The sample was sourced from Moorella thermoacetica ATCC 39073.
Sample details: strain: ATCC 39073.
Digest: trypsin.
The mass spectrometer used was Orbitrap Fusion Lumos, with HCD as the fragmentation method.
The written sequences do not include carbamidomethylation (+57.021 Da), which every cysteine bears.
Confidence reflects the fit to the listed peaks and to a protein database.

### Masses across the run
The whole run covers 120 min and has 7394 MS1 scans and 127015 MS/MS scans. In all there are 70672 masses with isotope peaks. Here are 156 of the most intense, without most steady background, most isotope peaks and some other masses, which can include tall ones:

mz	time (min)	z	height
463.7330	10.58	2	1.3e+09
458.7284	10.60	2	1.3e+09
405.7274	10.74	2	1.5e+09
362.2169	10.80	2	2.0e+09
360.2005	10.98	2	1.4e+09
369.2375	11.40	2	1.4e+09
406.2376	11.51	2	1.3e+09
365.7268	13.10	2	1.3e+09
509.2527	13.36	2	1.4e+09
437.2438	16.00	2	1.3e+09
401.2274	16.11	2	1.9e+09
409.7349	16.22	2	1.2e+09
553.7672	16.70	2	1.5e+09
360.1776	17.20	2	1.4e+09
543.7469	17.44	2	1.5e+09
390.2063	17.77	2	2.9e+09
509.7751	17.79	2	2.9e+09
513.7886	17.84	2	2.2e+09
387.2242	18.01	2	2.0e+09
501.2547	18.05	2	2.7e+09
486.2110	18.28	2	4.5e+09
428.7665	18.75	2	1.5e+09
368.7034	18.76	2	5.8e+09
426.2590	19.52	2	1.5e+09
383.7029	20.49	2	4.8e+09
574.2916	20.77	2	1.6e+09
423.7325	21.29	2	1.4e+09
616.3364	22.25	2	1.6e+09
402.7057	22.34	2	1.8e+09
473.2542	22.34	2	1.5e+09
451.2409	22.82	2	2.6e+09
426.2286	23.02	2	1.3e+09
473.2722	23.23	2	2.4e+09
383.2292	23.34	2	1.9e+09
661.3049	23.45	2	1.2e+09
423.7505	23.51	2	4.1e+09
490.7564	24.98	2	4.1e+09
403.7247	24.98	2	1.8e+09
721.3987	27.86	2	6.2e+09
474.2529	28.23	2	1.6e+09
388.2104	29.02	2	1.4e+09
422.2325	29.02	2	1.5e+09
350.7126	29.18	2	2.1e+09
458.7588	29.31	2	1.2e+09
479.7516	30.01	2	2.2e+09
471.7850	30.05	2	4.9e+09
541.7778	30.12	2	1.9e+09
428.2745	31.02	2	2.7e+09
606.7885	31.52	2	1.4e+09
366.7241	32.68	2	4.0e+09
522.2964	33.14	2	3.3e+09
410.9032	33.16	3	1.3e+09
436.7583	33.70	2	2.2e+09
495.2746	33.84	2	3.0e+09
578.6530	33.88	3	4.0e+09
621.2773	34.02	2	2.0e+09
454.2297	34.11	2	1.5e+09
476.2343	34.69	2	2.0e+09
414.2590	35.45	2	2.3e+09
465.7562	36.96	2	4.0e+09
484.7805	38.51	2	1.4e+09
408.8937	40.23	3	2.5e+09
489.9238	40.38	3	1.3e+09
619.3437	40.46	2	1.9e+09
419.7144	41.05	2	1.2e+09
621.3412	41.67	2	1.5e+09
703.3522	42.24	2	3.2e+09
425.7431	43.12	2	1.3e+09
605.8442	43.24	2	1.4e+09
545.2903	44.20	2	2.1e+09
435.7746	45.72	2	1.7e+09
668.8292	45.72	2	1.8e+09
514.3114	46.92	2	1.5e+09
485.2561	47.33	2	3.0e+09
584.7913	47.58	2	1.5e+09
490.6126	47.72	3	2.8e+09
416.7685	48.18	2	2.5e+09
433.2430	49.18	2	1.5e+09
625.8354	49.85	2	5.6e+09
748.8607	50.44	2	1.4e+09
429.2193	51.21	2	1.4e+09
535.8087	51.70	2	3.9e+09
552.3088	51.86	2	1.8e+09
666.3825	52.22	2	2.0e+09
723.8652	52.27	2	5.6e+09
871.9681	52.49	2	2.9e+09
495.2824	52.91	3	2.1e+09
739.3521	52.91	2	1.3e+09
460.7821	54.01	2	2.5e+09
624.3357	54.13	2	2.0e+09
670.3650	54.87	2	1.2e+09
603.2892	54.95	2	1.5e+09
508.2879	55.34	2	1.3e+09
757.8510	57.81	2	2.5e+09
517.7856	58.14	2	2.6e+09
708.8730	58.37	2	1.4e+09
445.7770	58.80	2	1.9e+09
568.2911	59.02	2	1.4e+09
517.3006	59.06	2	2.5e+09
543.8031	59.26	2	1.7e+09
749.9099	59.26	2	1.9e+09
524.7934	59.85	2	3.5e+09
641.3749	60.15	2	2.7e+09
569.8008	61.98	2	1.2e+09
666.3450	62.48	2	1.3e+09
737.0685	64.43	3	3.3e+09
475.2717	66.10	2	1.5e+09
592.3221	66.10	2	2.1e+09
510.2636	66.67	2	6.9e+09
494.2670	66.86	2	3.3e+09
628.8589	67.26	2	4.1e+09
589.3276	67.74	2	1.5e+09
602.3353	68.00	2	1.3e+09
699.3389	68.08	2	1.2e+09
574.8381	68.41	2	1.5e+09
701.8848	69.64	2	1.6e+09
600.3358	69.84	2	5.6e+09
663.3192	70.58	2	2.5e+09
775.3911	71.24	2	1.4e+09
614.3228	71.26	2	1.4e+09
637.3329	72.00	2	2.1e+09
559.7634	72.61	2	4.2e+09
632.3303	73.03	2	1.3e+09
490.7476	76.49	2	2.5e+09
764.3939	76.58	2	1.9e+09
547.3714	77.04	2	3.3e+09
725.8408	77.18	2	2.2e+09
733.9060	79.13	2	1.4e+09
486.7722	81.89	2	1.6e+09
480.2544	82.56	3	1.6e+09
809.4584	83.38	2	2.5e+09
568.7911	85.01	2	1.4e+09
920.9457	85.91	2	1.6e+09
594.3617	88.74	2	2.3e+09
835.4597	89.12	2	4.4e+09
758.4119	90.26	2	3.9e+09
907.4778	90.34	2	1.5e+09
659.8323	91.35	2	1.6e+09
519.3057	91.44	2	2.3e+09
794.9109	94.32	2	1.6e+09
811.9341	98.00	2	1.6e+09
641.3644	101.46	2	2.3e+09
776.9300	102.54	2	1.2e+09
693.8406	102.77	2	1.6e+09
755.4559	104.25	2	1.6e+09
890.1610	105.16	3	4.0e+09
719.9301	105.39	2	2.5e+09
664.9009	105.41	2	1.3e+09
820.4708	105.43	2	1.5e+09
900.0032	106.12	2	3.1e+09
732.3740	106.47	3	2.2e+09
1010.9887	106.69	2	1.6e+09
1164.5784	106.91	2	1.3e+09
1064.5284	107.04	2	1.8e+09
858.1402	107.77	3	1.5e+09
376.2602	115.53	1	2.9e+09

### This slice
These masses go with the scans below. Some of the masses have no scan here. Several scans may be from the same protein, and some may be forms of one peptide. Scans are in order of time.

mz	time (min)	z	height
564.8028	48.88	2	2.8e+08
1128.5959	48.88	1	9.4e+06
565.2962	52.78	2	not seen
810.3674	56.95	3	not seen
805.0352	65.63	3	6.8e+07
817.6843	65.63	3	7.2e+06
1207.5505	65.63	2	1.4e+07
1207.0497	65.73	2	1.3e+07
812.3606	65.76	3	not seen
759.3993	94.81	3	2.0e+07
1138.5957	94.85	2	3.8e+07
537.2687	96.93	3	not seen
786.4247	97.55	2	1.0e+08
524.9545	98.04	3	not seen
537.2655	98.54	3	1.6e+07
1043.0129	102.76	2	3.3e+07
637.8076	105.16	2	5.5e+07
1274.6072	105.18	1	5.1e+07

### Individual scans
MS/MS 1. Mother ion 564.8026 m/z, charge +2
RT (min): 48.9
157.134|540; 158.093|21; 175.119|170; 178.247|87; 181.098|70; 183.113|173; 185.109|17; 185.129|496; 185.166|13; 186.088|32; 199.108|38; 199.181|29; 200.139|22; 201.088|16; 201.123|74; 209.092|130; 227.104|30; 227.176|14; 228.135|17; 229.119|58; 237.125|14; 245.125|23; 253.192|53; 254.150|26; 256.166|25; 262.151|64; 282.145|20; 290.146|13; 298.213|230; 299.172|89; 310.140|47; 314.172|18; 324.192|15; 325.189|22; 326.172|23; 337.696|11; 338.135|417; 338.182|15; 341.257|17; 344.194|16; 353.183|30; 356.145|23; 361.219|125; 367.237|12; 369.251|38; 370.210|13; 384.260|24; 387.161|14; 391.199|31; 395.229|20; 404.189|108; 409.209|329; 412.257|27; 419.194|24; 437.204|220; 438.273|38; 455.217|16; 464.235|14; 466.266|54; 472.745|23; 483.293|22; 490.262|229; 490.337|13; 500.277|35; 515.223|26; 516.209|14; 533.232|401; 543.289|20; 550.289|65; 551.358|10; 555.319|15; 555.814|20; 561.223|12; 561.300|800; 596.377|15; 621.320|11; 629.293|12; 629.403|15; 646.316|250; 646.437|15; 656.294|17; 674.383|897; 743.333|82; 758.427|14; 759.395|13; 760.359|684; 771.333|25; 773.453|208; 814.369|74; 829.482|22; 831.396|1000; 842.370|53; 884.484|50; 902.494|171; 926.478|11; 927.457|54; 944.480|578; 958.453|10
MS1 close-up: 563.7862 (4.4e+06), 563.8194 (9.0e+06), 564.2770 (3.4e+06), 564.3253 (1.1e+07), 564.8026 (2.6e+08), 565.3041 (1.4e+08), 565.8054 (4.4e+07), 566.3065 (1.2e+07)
Ranking:
  ALLANIENDR (confidence 99%)
Protein: Rubrerythrin (Moth_1286, Q2RIY9)
What each peak is: a2 at 157.134; y1-NH3 at 158.093; y1 at 175.119; b2 at 185.129; internal AN at 186.088; internal LL-CO at 199.181; internal NI-CO at 200.139; internal LL at 227.176; internal NI at 228.135; y2 at 290.146; b3 at 298.213; internal LAN at 299.172; a4 at 341.257; b4 at 369.251; y3-NH3 at 387.161; y3 at 404.189; internal LLAN at 412.257; y8-NH3²⁺ at 464.235; b5-NH3 at 466.266; y8²⁺ at 472.745; b5 at 483.293; y4-H2O at 515.223; y4-NH3 at 516.209; y4 at 533.232; b6 at 596.377; y5-NH3 at 629.293; y5 at 646.316; y6-NH3 at 743.333; y6 at 760.359; y7-NH3 at 814.369; y7 at 831.396; y8-H2O at 926.478; y8-NH3 at 927.457; y8 at 944.480
Further peaks fit a co-eluting peptide: EPEVLAEVSR, charge 2, m/z 564.80; its peaks: b2 at 227.104; y2 at 262.151; b3 at 356.145; y3 at 361.219; b4 at 455.217; y4 at 490.262; y5 at 561.300; y6 at 674.383; y7 at 773.453; y8 at 902.494

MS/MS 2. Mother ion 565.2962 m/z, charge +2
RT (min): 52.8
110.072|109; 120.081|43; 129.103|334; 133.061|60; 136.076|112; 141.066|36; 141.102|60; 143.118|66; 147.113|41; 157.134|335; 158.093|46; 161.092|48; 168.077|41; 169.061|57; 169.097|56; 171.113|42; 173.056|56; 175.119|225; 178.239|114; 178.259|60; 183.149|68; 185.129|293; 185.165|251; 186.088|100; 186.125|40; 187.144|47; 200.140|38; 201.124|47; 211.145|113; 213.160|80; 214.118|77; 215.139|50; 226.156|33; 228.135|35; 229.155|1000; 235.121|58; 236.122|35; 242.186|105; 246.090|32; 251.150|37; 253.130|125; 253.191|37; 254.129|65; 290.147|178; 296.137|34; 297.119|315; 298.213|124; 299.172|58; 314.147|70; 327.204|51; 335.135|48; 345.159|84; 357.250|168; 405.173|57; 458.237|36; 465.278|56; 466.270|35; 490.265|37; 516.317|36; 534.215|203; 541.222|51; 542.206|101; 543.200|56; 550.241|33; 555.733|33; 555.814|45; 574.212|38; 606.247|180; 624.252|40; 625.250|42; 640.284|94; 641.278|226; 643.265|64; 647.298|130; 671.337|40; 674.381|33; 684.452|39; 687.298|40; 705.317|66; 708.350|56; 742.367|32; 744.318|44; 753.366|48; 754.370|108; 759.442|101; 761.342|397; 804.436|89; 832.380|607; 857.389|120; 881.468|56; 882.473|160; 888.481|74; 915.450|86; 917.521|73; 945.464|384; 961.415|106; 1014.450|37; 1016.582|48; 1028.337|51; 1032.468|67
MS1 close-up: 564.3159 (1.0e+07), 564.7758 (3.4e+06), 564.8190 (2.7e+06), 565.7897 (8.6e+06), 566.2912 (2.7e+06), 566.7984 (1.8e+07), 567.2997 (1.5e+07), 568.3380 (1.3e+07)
Relative to scan 1, this peptide measures about 0.99 Da heavier. Shared peaks include that scan's b2, b3, y1 and y2. Moved by the same mass: scan 1's y3 to 405.173, y4 to 534.215, y5 to 647.298, y6 to 761.342, y7 to 832.380.
Ranking:
  ALLANIEN[Deamidated]DR (confidence 99%)
Protein: Rubrerythrin (Moth_1286, Q2RIY9)
What each peak is: a2 at 157.134; y1-NH3 at 158.093; y1 at 175.119; b2 at 185.129; y2 at 290.147; b3 at 298.213; internal LAN at 299.172; y3 at 405.173; b5-H2O at 465.278; b5-NH3 at 466.270; y4 at 534.215; y5 at 647.298; y6-NH3 at 744.318; y6 at 761.342; y7 at 832.380; y8 at 945.464

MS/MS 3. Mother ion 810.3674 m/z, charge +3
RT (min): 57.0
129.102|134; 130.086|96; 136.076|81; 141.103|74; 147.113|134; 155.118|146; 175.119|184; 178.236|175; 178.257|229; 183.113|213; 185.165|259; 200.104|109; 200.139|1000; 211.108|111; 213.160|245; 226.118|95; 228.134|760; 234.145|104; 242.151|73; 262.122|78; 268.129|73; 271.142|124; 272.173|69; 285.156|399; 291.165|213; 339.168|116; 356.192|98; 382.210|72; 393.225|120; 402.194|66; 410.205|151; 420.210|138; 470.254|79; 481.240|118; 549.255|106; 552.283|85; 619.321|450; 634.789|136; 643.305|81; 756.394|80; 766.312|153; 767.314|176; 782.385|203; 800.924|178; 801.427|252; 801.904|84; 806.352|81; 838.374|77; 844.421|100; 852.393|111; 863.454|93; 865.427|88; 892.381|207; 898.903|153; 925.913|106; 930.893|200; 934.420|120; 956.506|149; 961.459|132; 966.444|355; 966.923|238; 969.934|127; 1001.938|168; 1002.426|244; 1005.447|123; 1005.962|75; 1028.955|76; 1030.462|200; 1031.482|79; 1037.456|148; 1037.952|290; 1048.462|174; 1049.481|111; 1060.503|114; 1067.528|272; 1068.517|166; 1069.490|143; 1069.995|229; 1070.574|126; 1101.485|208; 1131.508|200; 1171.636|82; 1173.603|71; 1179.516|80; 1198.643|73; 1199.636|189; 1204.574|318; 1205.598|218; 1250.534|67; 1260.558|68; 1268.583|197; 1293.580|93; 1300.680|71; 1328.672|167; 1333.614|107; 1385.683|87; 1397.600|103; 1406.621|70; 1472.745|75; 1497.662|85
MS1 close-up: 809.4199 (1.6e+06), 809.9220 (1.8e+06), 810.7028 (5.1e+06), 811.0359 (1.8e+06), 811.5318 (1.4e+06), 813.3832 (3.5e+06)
Ranking:
  NLGAAAAGENYEHTTM[Oxidation]YPEFAR (confidence 99%)
Protein: Rubrerythrin (Moth_1286, Q2RIY9)
What each peak is: imm Y at 136.076; y1 at 175.119; internal GAA at 200.104; a2 at 200.139; b2-NH3 at 211.108; b2 at 228.134; internal LGA at 242.151; b3-NH3 at 268.129; internal GAAA at 271.142; b3 at 285.156; b4-NH3 at 339.168; b4 at 356.192; y3 at 393.225; b5-NH3 at 410.205; b6-NH3 at 481.240; b7-NH3 at 552.283; y5 at 619.321; y10²⁺ at 634.789; y6 at 782.385; b10-NH3 at 852.393; y7-CH4SO at 865.427; y15-CH4SO²⁺ at 898.903; y15²⁺ at 930.893; y17-CH4SO²⁺ at 969.934; y17²⁺ at 1001.938; y18-CH4SO²⁺ at 1005.447; y18-NH3²⁺ at 1028.955; y8 at 1030.462; y18²⁺ at 1037.456; y18²⁺ iso1 at 1037.952; y20-CH4SO²⁺ at 1069.490; y20-CH4SO²⁺ iso1 at 1069.995; y20²⁺ at 1101.485; y9 at 1131.508; y10-CH4SO at 1204.574; y10 at 1268.583; y11-CH4SO at 1333.614; y11 at 1397.600

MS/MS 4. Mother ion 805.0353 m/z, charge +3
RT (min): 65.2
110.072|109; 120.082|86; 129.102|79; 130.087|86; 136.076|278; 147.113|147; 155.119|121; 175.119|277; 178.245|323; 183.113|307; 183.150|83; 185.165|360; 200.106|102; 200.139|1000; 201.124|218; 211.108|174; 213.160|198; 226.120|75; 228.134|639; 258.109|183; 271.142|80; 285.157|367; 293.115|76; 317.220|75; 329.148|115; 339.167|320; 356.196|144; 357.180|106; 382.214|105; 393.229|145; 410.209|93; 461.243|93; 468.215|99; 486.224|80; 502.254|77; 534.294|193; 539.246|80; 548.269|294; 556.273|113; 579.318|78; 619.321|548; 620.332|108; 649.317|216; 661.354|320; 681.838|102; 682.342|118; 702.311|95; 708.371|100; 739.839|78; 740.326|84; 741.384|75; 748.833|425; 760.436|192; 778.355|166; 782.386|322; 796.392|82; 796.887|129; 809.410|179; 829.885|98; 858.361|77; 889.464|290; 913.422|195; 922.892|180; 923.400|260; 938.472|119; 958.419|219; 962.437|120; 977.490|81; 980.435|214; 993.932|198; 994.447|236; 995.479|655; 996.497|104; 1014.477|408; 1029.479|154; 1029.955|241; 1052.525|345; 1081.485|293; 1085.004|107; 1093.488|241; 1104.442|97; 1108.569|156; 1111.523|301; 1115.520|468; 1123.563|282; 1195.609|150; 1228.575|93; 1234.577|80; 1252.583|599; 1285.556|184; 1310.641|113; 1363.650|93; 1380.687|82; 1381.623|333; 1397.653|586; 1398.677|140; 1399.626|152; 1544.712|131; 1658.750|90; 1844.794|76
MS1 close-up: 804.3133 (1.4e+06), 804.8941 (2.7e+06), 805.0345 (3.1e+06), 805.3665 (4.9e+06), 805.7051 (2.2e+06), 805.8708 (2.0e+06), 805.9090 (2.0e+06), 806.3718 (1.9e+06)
Against scan 3, the neutral mass is about 16.00 Da lighter. Recurring here: scan 3's b2, b3, b4, y1, y3, y5 and y6. Shifted by that mass, divided by the ion's charge: scan 3's y8 to 1014.477, y9 to 1115.520, y10 to 1252.583, y11 to 1381.623, y15²⁺ to 922.892.
Ranking:
  NLGAAAAGENYEHTTMYPEFAR (confidence 99%)
Protein: Rubrerythrin (Moth_1286, Q2RIY9)
What each peak is: imm H at 110.072; imm F at 120.082; imm Y at 136.076; y1 at 175.119; a2 at 200.139; b2-NH3 at 211.108; b2 at 228.134; internal AGE at 258.109; internal GAAA at 271.142; b3 at 285.157; internal AAGE at 329.148; b4-NH3 at 339.167; b4 at 356.196; y3 at 393.229; b5-NH3 at 410.209; y5 at 619.321; y6 at 782.386; y7 at 913.422; y15²⁺ at 922.892; y15²⁺ iso1 at 923.400; y16²⁺ at 958.419; y17²⁺ at 993.932; y8 at 1014.477; y20²⁺ at 1093.488; y9 at 1115.520; y10-H2O at 1234.577; y10 at 1252.583; y11 at 1381.623; b14 at 1399.626; y15 at 1844.794

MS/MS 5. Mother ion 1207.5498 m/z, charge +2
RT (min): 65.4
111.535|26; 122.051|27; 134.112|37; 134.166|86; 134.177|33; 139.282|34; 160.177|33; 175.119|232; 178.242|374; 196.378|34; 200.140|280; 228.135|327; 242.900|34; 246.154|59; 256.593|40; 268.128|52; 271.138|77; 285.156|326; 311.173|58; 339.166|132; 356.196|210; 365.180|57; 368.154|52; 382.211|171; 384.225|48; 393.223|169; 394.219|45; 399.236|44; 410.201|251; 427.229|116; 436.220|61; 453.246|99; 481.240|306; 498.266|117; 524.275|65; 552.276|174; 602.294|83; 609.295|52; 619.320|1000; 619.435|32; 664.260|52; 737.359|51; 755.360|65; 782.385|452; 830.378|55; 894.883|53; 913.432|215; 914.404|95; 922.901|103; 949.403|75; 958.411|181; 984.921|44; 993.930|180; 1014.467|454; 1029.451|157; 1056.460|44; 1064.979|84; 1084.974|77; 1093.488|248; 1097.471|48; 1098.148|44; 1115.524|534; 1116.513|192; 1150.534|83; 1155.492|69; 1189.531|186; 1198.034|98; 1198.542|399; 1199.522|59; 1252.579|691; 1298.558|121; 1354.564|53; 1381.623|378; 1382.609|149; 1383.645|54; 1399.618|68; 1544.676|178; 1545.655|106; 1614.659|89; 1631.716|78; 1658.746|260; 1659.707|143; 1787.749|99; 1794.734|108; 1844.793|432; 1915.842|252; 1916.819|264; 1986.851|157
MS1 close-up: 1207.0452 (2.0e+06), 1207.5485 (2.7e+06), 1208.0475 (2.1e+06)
Ranking:
  NLGAAAAGENYEHTTMYPEFAR picked at isotope +1 (confidence 99%)
Protein: Rubrerythrin (Moth_1286, Q2RIY9)
What each peak is: y1 at 175.119; a2 at 200.140; b2 at 228.135; y2 at 246.154; b3-NH3 at 268.128; internal GAAA at 271.138; b3 at 285.156; b4-NH3 at 339.166; b4 at 356.196; internal EHT at 368.154; y3 at 393.223; a5 at 399.236; b5-NH3 at 410.201; b5 at 427.229; b6-NH3 at 481.240; b6 at 498.266; b7-NH3 at 552.276; y5-NH3 at 602.294; b8-NH3 at 609.295; y5 at 619.320; b9-H2O at 737.359; b9 at 755.360; y6 at 782.385; y7 at 913.432; y15²⁺ at 922.901; y16-H2O²⁺ at 949.403; y16²⁺ at 958.411; y17-H2O²⁺ at 984.921; y17²⁺ at 993.930; y8 at 1014.467; y18²⁺ at 1029.451; y19-NH3²⁺ at 1056.460; y19²⁺ at 1064.979; y20-NH3²⁺ at 1084.974; y20²⁺ at 1093.488; y9 at 1115.524; precursor-H2O²⁺ at 1198.034; precursor-NH3²⁺ at 1198.542; y10 at 1252.579; b13 at 1298.558; y11 at 1381.623; b14-NH3 at 1382.609; b14 at 1399.618; y12 at 1544.676; b16-NH3 at 1614.659; b16 at 1631.716; y13 at 1658.746; y14 at 1787.749; y15 at 1844.793; y16 at 1915.842; y17 at 1986.851

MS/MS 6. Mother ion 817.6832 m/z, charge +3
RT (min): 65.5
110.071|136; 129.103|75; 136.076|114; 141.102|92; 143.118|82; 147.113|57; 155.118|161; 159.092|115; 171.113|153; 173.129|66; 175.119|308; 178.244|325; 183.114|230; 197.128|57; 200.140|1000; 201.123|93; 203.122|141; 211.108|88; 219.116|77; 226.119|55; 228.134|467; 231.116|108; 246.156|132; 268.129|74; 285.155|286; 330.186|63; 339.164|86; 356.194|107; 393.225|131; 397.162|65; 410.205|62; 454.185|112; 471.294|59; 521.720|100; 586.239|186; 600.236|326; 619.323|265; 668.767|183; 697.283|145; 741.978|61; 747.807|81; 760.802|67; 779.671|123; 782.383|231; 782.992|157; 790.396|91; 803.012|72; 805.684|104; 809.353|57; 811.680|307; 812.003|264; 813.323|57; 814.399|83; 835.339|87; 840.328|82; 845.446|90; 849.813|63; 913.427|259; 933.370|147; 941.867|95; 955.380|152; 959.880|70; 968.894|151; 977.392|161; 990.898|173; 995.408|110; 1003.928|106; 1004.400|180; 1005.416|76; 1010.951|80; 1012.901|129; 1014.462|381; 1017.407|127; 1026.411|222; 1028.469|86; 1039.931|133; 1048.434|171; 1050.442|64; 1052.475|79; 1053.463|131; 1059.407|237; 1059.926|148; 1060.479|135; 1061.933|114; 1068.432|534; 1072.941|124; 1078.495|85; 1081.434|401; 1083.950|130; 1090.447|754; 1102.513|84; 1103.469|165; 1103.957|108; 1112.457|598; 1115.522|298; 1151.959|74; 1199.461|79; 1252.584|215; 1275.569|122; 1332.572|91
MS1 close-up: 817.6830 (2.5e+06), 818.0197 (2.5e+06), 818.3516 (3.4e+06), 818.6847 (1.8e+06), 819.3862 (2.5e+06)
Compared with scan 4, this peptide measures about 37.94 Da heavier. The peaks in common include scan 4's y1, y3, y5, y6, y7, y8, y9 and y10. Moved by the same mass, divided by the ion's charge: scan 4's y15²⁺ to 941.867, y16²⁺ to 977.392, y17²⁺ to 1012.901, y20²⁺ to 1112.457.
Ranking:
  NLGAAAAGENYEHTTMYPEFAR plus a calcium ion in place of two protons (+37.947 Da), site not determined (confidence 90%)
Protein: Rubrerythrin (Moth_1286, Q2RIY9)
What each peak is: imm H at 110.071; imm Y at 136.076; internal LG-CO at 143.118; internal LG at 171.113; y1 at 175.119; a2 at 200.140; b2-NH3 at 211.108; b2 at 228.134; y2 at 246.156; b3-NH3 at 268.129; b3 at 285.155; b4-NH3 at 339.164; b4 at 356.194; y3 at 393.225; b5-NH3 at 410.205; y5 at 619.323; b13²⁺ at 668.767; y20³⁺ at 741.978; b15-H2O²⁺ at 760.802; y21³⁺ at 779.671; y6 at 782.383; precursor-H2O³⁺ at 811.680; precursor-NH3³⁺ at 812.003; b16²⁺ at 835.339; y7 at 913.427; y15-NH3²⁺ at 933.370; y15²⁺ at 941.867; y16²⁺ at 977.392; y17-NH3²⁺ at 1004.400; y17²⁺ at 1012.901; y8 at 1014.462; y18-NH3²⁺ at 1039.931; y18²⁺ at 1048.434; y19²⁺ at 1083.950; y20-NH3²⁺ at 1103.957; y20²⁺ at 1112.457; y9 at 1115.522; b12 at 1199.461; y10 at 1252.584

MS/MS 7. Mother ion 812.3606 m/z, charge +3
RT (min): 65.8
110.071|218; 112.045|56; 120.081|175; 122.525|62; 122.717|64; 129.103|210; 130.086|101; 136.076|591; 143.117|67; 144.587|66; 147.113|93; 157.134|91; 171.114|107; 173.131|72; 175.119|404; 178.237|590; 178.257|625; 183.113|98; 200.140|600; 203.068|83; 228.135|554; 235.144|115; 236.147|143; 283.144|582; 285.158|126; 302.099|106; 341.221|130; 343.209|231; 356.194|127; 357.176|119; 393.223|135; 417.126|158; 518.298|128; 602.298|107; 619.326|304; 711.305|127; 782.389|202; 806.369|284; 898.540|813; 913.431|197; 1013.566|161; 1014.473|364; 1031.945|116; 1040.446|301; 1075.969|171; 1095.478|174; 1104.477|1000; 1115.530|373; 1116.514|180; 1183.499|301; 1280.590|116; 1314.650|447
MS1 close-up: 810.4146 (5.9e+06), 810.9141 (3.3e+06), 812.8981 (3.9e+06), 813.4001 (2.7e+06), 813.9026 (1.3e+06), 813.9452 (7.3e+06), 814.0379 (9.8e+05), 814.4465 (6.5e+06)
Against scan 4, this peptide measures about 21.98 Da heavier. Shared peaks include scan 4's b4, y1, y3, y5, y6, y7, y8 and y9. Moved by the same mass, divided by the ion's charge: scan 4's y20²⁺ to 1104.477.
Ranking:
  NLGAAAAGENYEHTTMYPEFAR, carrying a sodium ion in place of a proton (+21.982 Da) at an undetermined site (confidence 90%)
Protein: Rubrerythrin (Moth_1286, Q2RIY9)
What each peak is: imm H at 110.071; imm F at 120.081; imm Y at 136.076; internal LG-CO at 143.117; internal LG at 171.114; y1 at 175.119; a2 at 200.140; b2 at 228.135; b3 at 285.158; b4 at 356.194; y3 at 393.223; y5-NH3 at 602.298; y5 at 619.326; b14²⁺ at 711.305; y6 at 782.389; precursor-H2O³⁺ at 806.369; y7 at 913.431; y8 at 1014.473; y18-NH3²⁺ at 1031.945; y18²⁺ at 1040.446; y19²⁺ at 1075.969; b20²⁺ at 1095.478; y20²⁺ at 1104.477; y9 at 1115.530; b12 at 1183.499

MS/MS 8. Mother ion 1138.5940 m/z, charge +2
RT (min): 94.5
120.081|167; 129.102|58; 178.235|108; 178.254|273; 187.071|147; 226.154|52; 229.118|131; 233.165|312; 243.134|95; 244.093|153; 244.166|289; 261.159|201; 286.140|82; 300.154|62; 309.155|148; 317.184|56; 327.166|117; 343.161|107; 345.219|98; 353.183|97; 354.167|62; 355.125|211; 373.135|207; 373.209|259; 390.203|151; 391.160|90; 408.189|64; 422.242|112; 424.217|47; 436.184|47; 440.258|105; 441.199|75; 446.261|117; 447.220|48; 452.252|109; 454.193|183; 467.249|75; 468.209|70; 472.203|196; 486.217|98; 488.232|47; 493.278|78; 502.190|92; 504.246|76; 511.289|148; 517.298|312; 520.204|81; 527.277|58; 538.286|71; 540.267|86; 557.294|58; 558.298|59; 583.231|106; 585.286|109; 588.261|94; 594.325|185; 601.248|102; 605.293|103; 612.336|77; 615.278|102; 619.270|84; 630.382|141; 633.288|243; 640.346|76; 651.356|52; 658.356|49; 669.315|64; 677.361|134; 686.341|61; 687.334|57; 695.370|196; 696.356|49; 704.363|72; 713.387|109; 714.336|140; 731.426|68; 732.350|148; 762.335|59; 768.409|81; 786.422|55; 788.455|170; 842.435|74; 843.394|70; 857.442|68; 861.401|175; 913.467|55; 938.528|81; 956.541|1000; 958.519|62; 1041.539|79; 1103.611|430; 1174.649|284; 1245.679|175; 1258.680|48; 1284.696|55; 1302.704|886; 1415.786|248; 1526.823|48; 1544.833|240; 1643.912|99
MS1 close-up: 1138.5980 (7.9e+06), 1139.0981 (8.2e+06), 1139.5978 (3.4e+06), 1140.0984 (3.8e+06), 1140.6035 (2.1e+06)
Ranking:
  FLEGGEVEIGAAFPAGTIATTPK (confidence 99%)
Protein: Rubrerythrin (Moth_1286, Q2RIY9)
What each peak is: imm F at 120.081; y1-H2O at 129.102; internal EG at 187.071; y2-H2O at 226.154; internal EV at 229.118; a2 at 233.165; internal LE at 243.134; internal EGG at 244.093; y2 at 244.166; b2 at 261.159; internal GEV at 286.140; internal LEG at 300.154; internal PAGT at 327.166; internal GGEV at 343.161; internal EGGE at 373.135; b3 at 390.203; y4 at 446.261; b4 at 447.220; b5 at 504.246; internal PAGTIA at 511.289; y5 at 517.298; a6 at 605.293; b6-H2O at 615.278; y6 at 630.382; b6 at 633.288; a7 at 704.363; y7 at 731.426; b7 at 732.350; y8 at 788.455; b8-H2O at 843.394; b8 at 861.401; y10-H2O at 938.528; y10 at 956.541; y11 at 1103.611; y12 at 1174.649; y13 at 1245.679; y14-H2O at 1284.696; y14 at 1302.704; y15 at 1415.786; y16-H2O at 1526.823; y16 at 1544.833; y17 at 1643.912

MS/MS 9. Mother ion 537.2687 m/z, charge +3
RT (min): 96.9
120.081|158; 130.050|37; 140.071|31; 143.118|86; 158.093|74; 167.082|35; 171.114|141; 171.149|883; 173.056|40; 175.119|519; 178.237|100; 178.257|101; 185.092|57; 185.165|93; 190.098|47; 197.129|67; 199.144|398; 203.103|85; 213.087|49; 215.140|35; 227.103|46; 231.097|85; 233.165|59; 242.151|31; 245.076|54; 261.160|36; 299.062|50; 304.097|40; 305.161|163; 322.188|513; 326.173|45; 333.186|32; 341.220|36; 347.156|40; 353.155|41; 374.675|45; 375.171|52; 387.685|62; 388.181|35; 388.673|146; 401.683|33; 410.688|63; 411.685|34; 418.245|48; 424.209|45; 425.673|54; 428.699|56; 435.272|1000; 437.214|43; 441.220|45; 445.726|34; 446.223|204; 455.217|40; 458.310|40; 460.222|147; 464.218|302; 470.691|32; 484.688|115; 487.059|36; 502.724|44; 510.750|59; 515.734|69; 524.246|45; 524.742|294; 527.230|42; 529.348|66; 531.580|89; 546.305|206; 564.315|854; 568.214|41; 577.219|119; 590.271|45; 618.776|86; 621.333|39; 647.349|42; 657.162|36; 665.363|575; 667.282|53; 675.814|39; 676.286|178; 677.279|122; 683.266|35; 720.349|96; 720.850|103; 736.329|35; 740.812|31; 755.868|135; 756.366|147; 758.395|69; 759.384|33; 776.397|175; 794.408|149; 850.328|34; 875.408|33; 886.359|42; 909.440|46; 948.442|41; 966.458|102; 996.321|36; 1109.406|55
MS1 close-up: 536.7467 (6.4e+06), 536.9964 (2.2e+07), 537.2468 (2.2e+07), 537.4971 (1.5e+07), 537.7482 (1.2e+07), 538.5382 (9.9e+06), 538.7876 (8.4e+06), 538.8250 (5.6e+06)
Ranking:
  VAAEEGFPEIAAVLR and a calcium ion in place of two protons (+37.947 Da), position not fixed by the fragments (confidence 35%)
Protein: Rubrerythrin (Moth_1286, Q2RIY9), if the peptide is right
What each peak is: imm F at 120.081; a2 at 143.118; y1-NH3 at 158.093; b2 at 171.114; y1 at 175.119; b3 at 242.151; y4 at 458.310; y5 at 529.348; y13²⁺ at 720.349; y13²⁺ iso1 at 720.850; y14²⁺ at 755.868; y14²⁺ iso1 at 756.366

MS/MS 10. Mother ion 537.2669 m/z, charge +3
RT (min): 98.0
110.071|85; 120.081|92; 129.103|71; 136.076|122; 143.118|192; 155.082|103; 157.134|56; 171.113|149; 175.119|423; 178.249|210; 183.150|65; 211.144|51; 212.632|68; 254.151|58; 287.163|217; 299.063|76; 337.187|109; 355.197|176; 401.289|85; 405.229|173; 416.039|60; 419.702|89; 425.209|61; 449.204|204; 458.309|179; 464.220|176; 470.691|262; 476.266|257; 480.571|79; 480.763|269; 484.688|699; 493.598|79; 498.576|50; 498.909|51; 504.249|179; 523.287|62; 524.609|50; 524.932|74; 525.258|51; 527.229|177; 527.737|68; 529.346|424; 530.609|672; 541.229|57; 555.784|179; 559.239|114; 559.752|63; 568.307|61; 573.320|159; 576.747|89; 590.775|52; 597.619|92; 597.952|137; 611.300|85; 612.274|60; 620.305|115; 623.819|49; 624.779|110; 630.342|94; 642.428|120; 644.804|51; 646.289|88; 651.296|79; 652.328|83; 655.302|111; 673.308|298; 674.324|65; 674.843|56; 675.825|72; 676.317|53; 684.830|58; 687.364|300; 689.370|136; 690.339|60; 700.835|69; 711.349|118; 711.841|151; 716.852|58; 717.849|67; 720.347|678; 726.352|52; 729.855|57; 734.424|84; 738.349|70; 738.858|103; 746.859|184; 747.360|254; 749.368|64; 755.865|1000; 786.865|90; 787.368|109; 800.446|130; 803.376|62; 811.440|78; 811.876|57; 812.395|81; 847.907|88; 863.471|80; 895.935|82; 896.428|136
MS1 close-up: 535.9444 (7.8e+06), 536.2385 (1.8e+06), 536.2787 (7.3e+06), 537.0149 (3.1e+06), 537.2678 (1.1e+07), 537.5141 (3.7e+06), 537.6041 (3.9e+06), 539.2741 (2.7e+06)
Ranking:
  VAAEEGFPEIAAVLR + a calcium ion in place of two protons (+37.947 Da) (site open) (confidence 90%)
Protein: Rubrerythrin (Moth_1286, Q2RIY9)
What each peak is: imm F at 120.081; a2 at 143.118; b2 at 171.113; y1 at 175.119; y4 at 458.309; y14³⁺ at 504.249; y5 at 529.346; y10²⁺ at 555.784; y11-H2O²⁺ at 611.300; y11²⁺ at 620.305; y6 at 642.428; y12-H2O²⁺ at 675.825; y12-NH3²⁺ at 676.317; y12²⁺ at 684.830; y13-NH3²⁺ at 711.841; y13²⁺ at 720.347; y14-H2O²⁺ at 746.859; y14-H2O²⁺ iso1 at 747.360; y14²⁺ at 755.865

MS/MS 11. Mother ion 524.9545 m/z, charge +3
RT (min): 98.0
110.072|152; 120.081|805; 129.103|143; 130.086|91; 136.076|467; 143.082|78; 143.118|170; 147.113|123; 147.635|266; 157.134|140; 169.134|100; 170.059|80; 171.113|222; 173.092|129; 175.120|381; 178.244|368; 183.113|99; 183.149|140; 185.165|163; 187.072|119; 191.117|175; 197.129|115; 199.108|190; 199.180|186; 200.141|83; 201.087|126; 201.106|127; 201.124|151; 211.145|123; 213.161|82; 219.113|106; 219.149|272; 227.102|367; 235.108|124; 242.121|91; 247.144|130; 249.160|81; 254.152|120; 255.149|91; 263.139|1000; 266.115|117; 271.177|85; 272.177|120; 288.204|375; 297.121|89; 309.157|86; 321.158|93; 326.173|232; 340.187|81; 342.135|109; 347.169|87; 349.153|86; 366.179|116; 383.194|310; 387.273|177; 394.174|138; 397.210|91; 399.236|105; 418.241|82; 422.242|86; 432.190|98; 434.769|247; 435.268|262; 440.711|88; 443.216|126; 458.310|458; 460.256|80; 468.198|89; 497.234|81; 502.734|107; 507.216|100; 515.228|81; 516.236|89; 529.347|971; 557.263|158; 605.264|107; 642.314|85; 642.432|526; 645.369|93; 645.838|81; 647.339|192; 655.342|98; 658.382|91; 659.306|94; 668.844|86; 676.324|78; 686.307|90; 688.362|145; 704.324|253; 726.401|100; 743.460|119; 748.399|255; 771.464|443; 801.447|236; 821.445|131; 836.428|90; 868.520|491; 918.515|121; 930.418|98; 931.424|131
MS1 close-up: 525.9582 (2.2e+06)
Ranking:
  VAAEEGFPEIAAVLR picked at isotope +1 (confidence 99%)
Protein: Rubrerythrin (Moth_1286, Q2RIY9)
What each peak is: imm F at 120.081; a2 at 143.118; b2 at 171.113; y1 at 175.120; y2-NH3 at 271.177; y2 at 288.204; internal PEI at 340.187; y3 at 387.273; y8²⁺ at 434.769; y8²⁺ iso1 at 435.268; y4 at 458.310; y5 at 529.347; b6 at 557.263; y6 at 642.432; b7-H2O at 686.307; b7 at 704.324; y7 at 771.464; y8 at 868.520; b9 at 930.418; b9 iso1 at 931.424

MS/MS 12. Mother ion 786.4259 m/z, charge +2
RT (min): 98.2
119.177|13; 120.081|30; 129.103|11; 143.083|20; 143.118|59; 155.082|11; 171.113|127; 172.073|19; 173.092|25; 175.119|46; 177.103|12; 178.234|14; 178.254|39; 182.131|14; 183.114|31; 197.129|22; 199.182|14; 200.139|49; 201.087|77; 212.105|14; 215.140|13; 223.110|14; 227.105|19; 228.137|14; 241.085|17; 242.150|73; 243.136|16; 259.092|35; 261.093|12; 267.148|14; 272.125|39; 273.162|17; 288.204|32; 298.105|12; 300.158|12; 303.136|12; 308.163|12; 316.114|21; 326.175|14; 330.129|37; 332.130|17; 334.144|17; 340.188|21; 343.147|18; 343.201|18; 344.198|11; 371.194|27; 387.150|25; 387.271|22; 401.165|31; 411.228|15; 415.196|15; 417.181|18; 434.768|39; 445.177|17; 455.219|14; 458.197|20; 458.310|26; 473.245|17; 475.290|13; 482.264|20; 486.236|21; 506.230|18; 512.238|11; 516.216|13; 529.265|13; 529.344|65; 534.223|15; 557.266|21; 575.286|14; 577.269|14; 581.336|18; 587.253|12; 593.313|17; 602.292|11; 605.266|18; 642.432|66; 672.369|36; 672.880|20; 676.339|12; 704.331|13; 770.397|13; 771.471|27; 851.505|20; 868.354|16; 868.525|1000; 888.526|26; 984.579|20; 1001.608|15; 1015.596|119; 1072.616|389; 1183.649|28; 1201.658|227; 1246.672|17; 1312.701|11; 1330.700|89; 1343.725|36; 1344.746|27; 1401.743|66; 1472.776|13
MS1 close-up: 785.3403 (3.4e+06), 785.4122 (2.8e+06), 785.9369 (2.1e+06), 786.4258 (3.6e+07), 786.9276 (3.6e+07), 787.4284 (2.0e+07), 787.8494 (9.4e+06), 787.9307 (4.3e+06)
Compared with scan 10, the neutral mass is about 37.94 Da lighter. The peaks in common include that scan's b2, y1, y4, y5 and y6.
Ranking:
  VAAEEGFPEIAAVLR (confidence 99%)
Protein: Rubrerythrin (Moth_1286, Q2RIY9)
What each peak is: imm F at 120.081; internal AA at 143.083; a2 at 143.118; b2 at 171.113; internal AE-CO at 173.092; y1 at 175.119; internal AE at 201.087; internal EI-CO at 215.140; internal PE at 227.105; internal EE-H2O at 241.085; b3 at 242.150; internal EI at 243.136; internal EE at 259.092; internal AAE at 272.125; y2 at 288.204; internal EEG-H2O at 298.105; internal EEG at 316.114; internal AEE at 330.129; internal PEI at 340.188; b4 at 371.194; internal AEEG at 387.150; y3 at 387.271; internal AAEE at 401.165; internal PEIA at 411.228; y8²⁺ at 434.768; y4 at 458.310; internal PEIAA at 482.264; y5 at 529.344; y6 at 642.432; b7 at 704.331; y7 at 771.471; y8-NH3 at 851.505; y8 at 868.525; y9 at 1015.596; y10 at 1072.616; y11-H2O at 1183.649; y11 at 1201.658; y12-H2O at 1312.701; y12 at 1330.700; y13 at 1401.743; y14 at 1472.776

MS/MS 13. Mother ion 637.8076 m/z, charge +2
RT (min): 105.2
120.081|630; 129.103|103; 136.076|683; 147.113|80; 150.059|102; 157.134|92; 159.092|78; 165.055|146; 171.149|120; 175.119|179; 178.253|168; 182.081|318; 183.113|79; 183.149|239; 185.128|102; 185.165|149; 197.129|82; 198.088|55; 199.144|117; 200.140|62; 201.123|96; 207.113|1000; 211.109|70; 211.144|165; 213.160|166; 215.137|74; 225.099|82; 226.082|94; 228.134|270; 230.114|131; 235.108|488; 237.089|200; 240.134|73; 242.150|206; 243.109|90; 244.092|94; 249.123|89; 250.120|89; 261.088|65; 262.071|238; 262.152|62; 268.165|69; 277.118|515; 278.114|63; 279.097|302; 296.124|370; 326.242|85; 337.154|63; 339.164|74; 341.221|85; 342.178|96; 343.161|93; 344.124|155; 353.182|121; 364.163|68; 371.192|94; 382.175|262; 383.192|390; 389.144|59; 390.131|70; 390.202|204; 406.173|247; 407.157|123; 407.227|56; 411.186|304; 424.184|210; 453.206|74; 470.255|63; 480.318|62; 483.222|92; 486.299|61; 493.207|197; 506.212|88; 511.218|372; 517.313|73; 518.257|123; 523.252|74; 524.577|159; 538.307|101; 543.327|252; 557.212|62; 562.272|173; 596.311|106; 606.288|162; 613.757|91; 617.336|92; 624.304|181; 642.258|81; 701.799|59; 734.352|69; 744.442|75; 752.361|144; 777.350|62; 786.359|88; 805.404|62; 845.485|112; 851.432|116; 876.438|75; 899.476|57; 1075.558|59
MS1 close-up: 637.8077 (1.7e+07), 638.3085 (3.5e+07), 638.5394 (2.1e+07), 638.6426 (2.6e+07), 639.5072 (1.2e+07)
Ranking:
  SFFELQVQNY (confidence 99%)
Protein: Rubrerythrin (Moth_1286, Q2RIY9)
What each peak is: imm F at 120.081; imm Y at 136.076; y1 at 182.081; a2 at 207.113; b2 at 235.108; y2-H2O at 278.114; y2-NH3 at 279.097; y2 at 296.124; internal LQV at 341.221; internal VQN at 342.178; internal ELQ-H2O at 353.182; b3-H2O at 364.163; internal ELQ at 371.192; b3 at 382.175; internal FEL at 390.202; y3-H2O at 406.173; y3-NH3 at 407.157; y3 at 424.184; a4 at 483.222; b4-H2O at 493.207; b4 at 511.218; internal FELQ at 518.257; y4 at 523.252; a5 at 596.311; b5-H2O at 606.288; b5 at 624.304; b6-H2O at 734.352; b6 at 752.361; b7 at 851.432

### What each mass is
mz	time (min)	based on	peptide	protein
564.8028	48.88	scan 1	ALLANIENDR	Rubrerythrin (Q2RIY9)
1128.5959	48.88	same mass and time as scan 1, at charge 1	ALLANIENDR	Rubrerythrin (Q2RIY9)
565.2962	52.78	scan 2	ALLANIEN[Deamidated]DR	Rubrerythrin (Q2RIY9)
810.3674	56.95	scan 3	NLGAAAAGENYEHTTM[Oxidation]YPEFAR	Rubrerythrin (Q2RIY9)
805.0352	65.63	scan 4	NLGAAAAGENYEHTTMYPEFAR	Rubrerythrin (Q2RIY9)
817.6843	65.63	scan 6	NLGAAAAGENYEHTTMYPEFAR, carrying a calcium ion in place of two protons (+37.947 Da) at an undetermined site	Rubrerythrin (Q2RIY9)
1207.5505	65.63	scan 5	NLGAAAAGENYEHTTMYPEFAR picked at isotope +1	Rubrerythrin (Q2RIY9)
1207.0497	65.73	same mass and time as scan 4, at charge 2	NLGAAAAGENYEHTTMYPEFAR	Rubrerythrin (Q2RIY9)
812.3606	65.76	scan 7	NLGAAAAGENYEHTTMYPEFAR, carrying a sodium ion in place of a proton (+21.982 Da) at an undetermined site	Rubrerythrin (Q2RIY9)
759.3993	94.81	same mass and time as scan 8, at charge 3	FLEGGEVEIGAAFPAGTIATTPK	Rubrerythrin (Q2RIY9)
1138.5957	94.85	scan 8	FLEGGEVEIGAAFPAGTIATTPK	Rubrerythrin (Q2RIY9)
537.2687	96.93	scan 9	VAAEEGFPEIAAVLR with a calcium ion in place of two protons (+37.947 Da) (unlocalised) (only a guess)	Rubrerythrin (Q2RIY9), if the peptide is right
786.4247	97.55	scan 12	VAAEEGFPEIAAVLR	Rubrerythrin (Q2RIY9)
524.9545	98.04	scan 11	VAAEEGFPEIAAVLR picked at isotope +1	Rubrerythrin (Q2RIY9)
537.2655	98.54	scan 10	VAAEEGFPEIAAVLR and a calcium ion in place of two protons (+37.947 Da), position not fixed by the fragments	Rubrerythrin (Q2RIY9)
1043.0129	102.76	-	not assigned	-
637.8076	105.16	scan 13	SFFELQVQNY	Rubrerythrin (Q2RIY9)
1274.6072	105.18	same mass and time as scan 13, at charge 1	SFFELQVQNY	Rubrerythrin (Q2RIY9)

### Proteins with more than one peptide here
- Scans 1, 2, 3, 4, 5, 6, 7, 8, 10, 11, 12 and 13: 5 peptides of Rubrerythrin (Moth_1286, Q2RIY9). These scans cover residues 63-122, 137-146 and 182-191 of its 191 residues. Scan 9 may belong here too.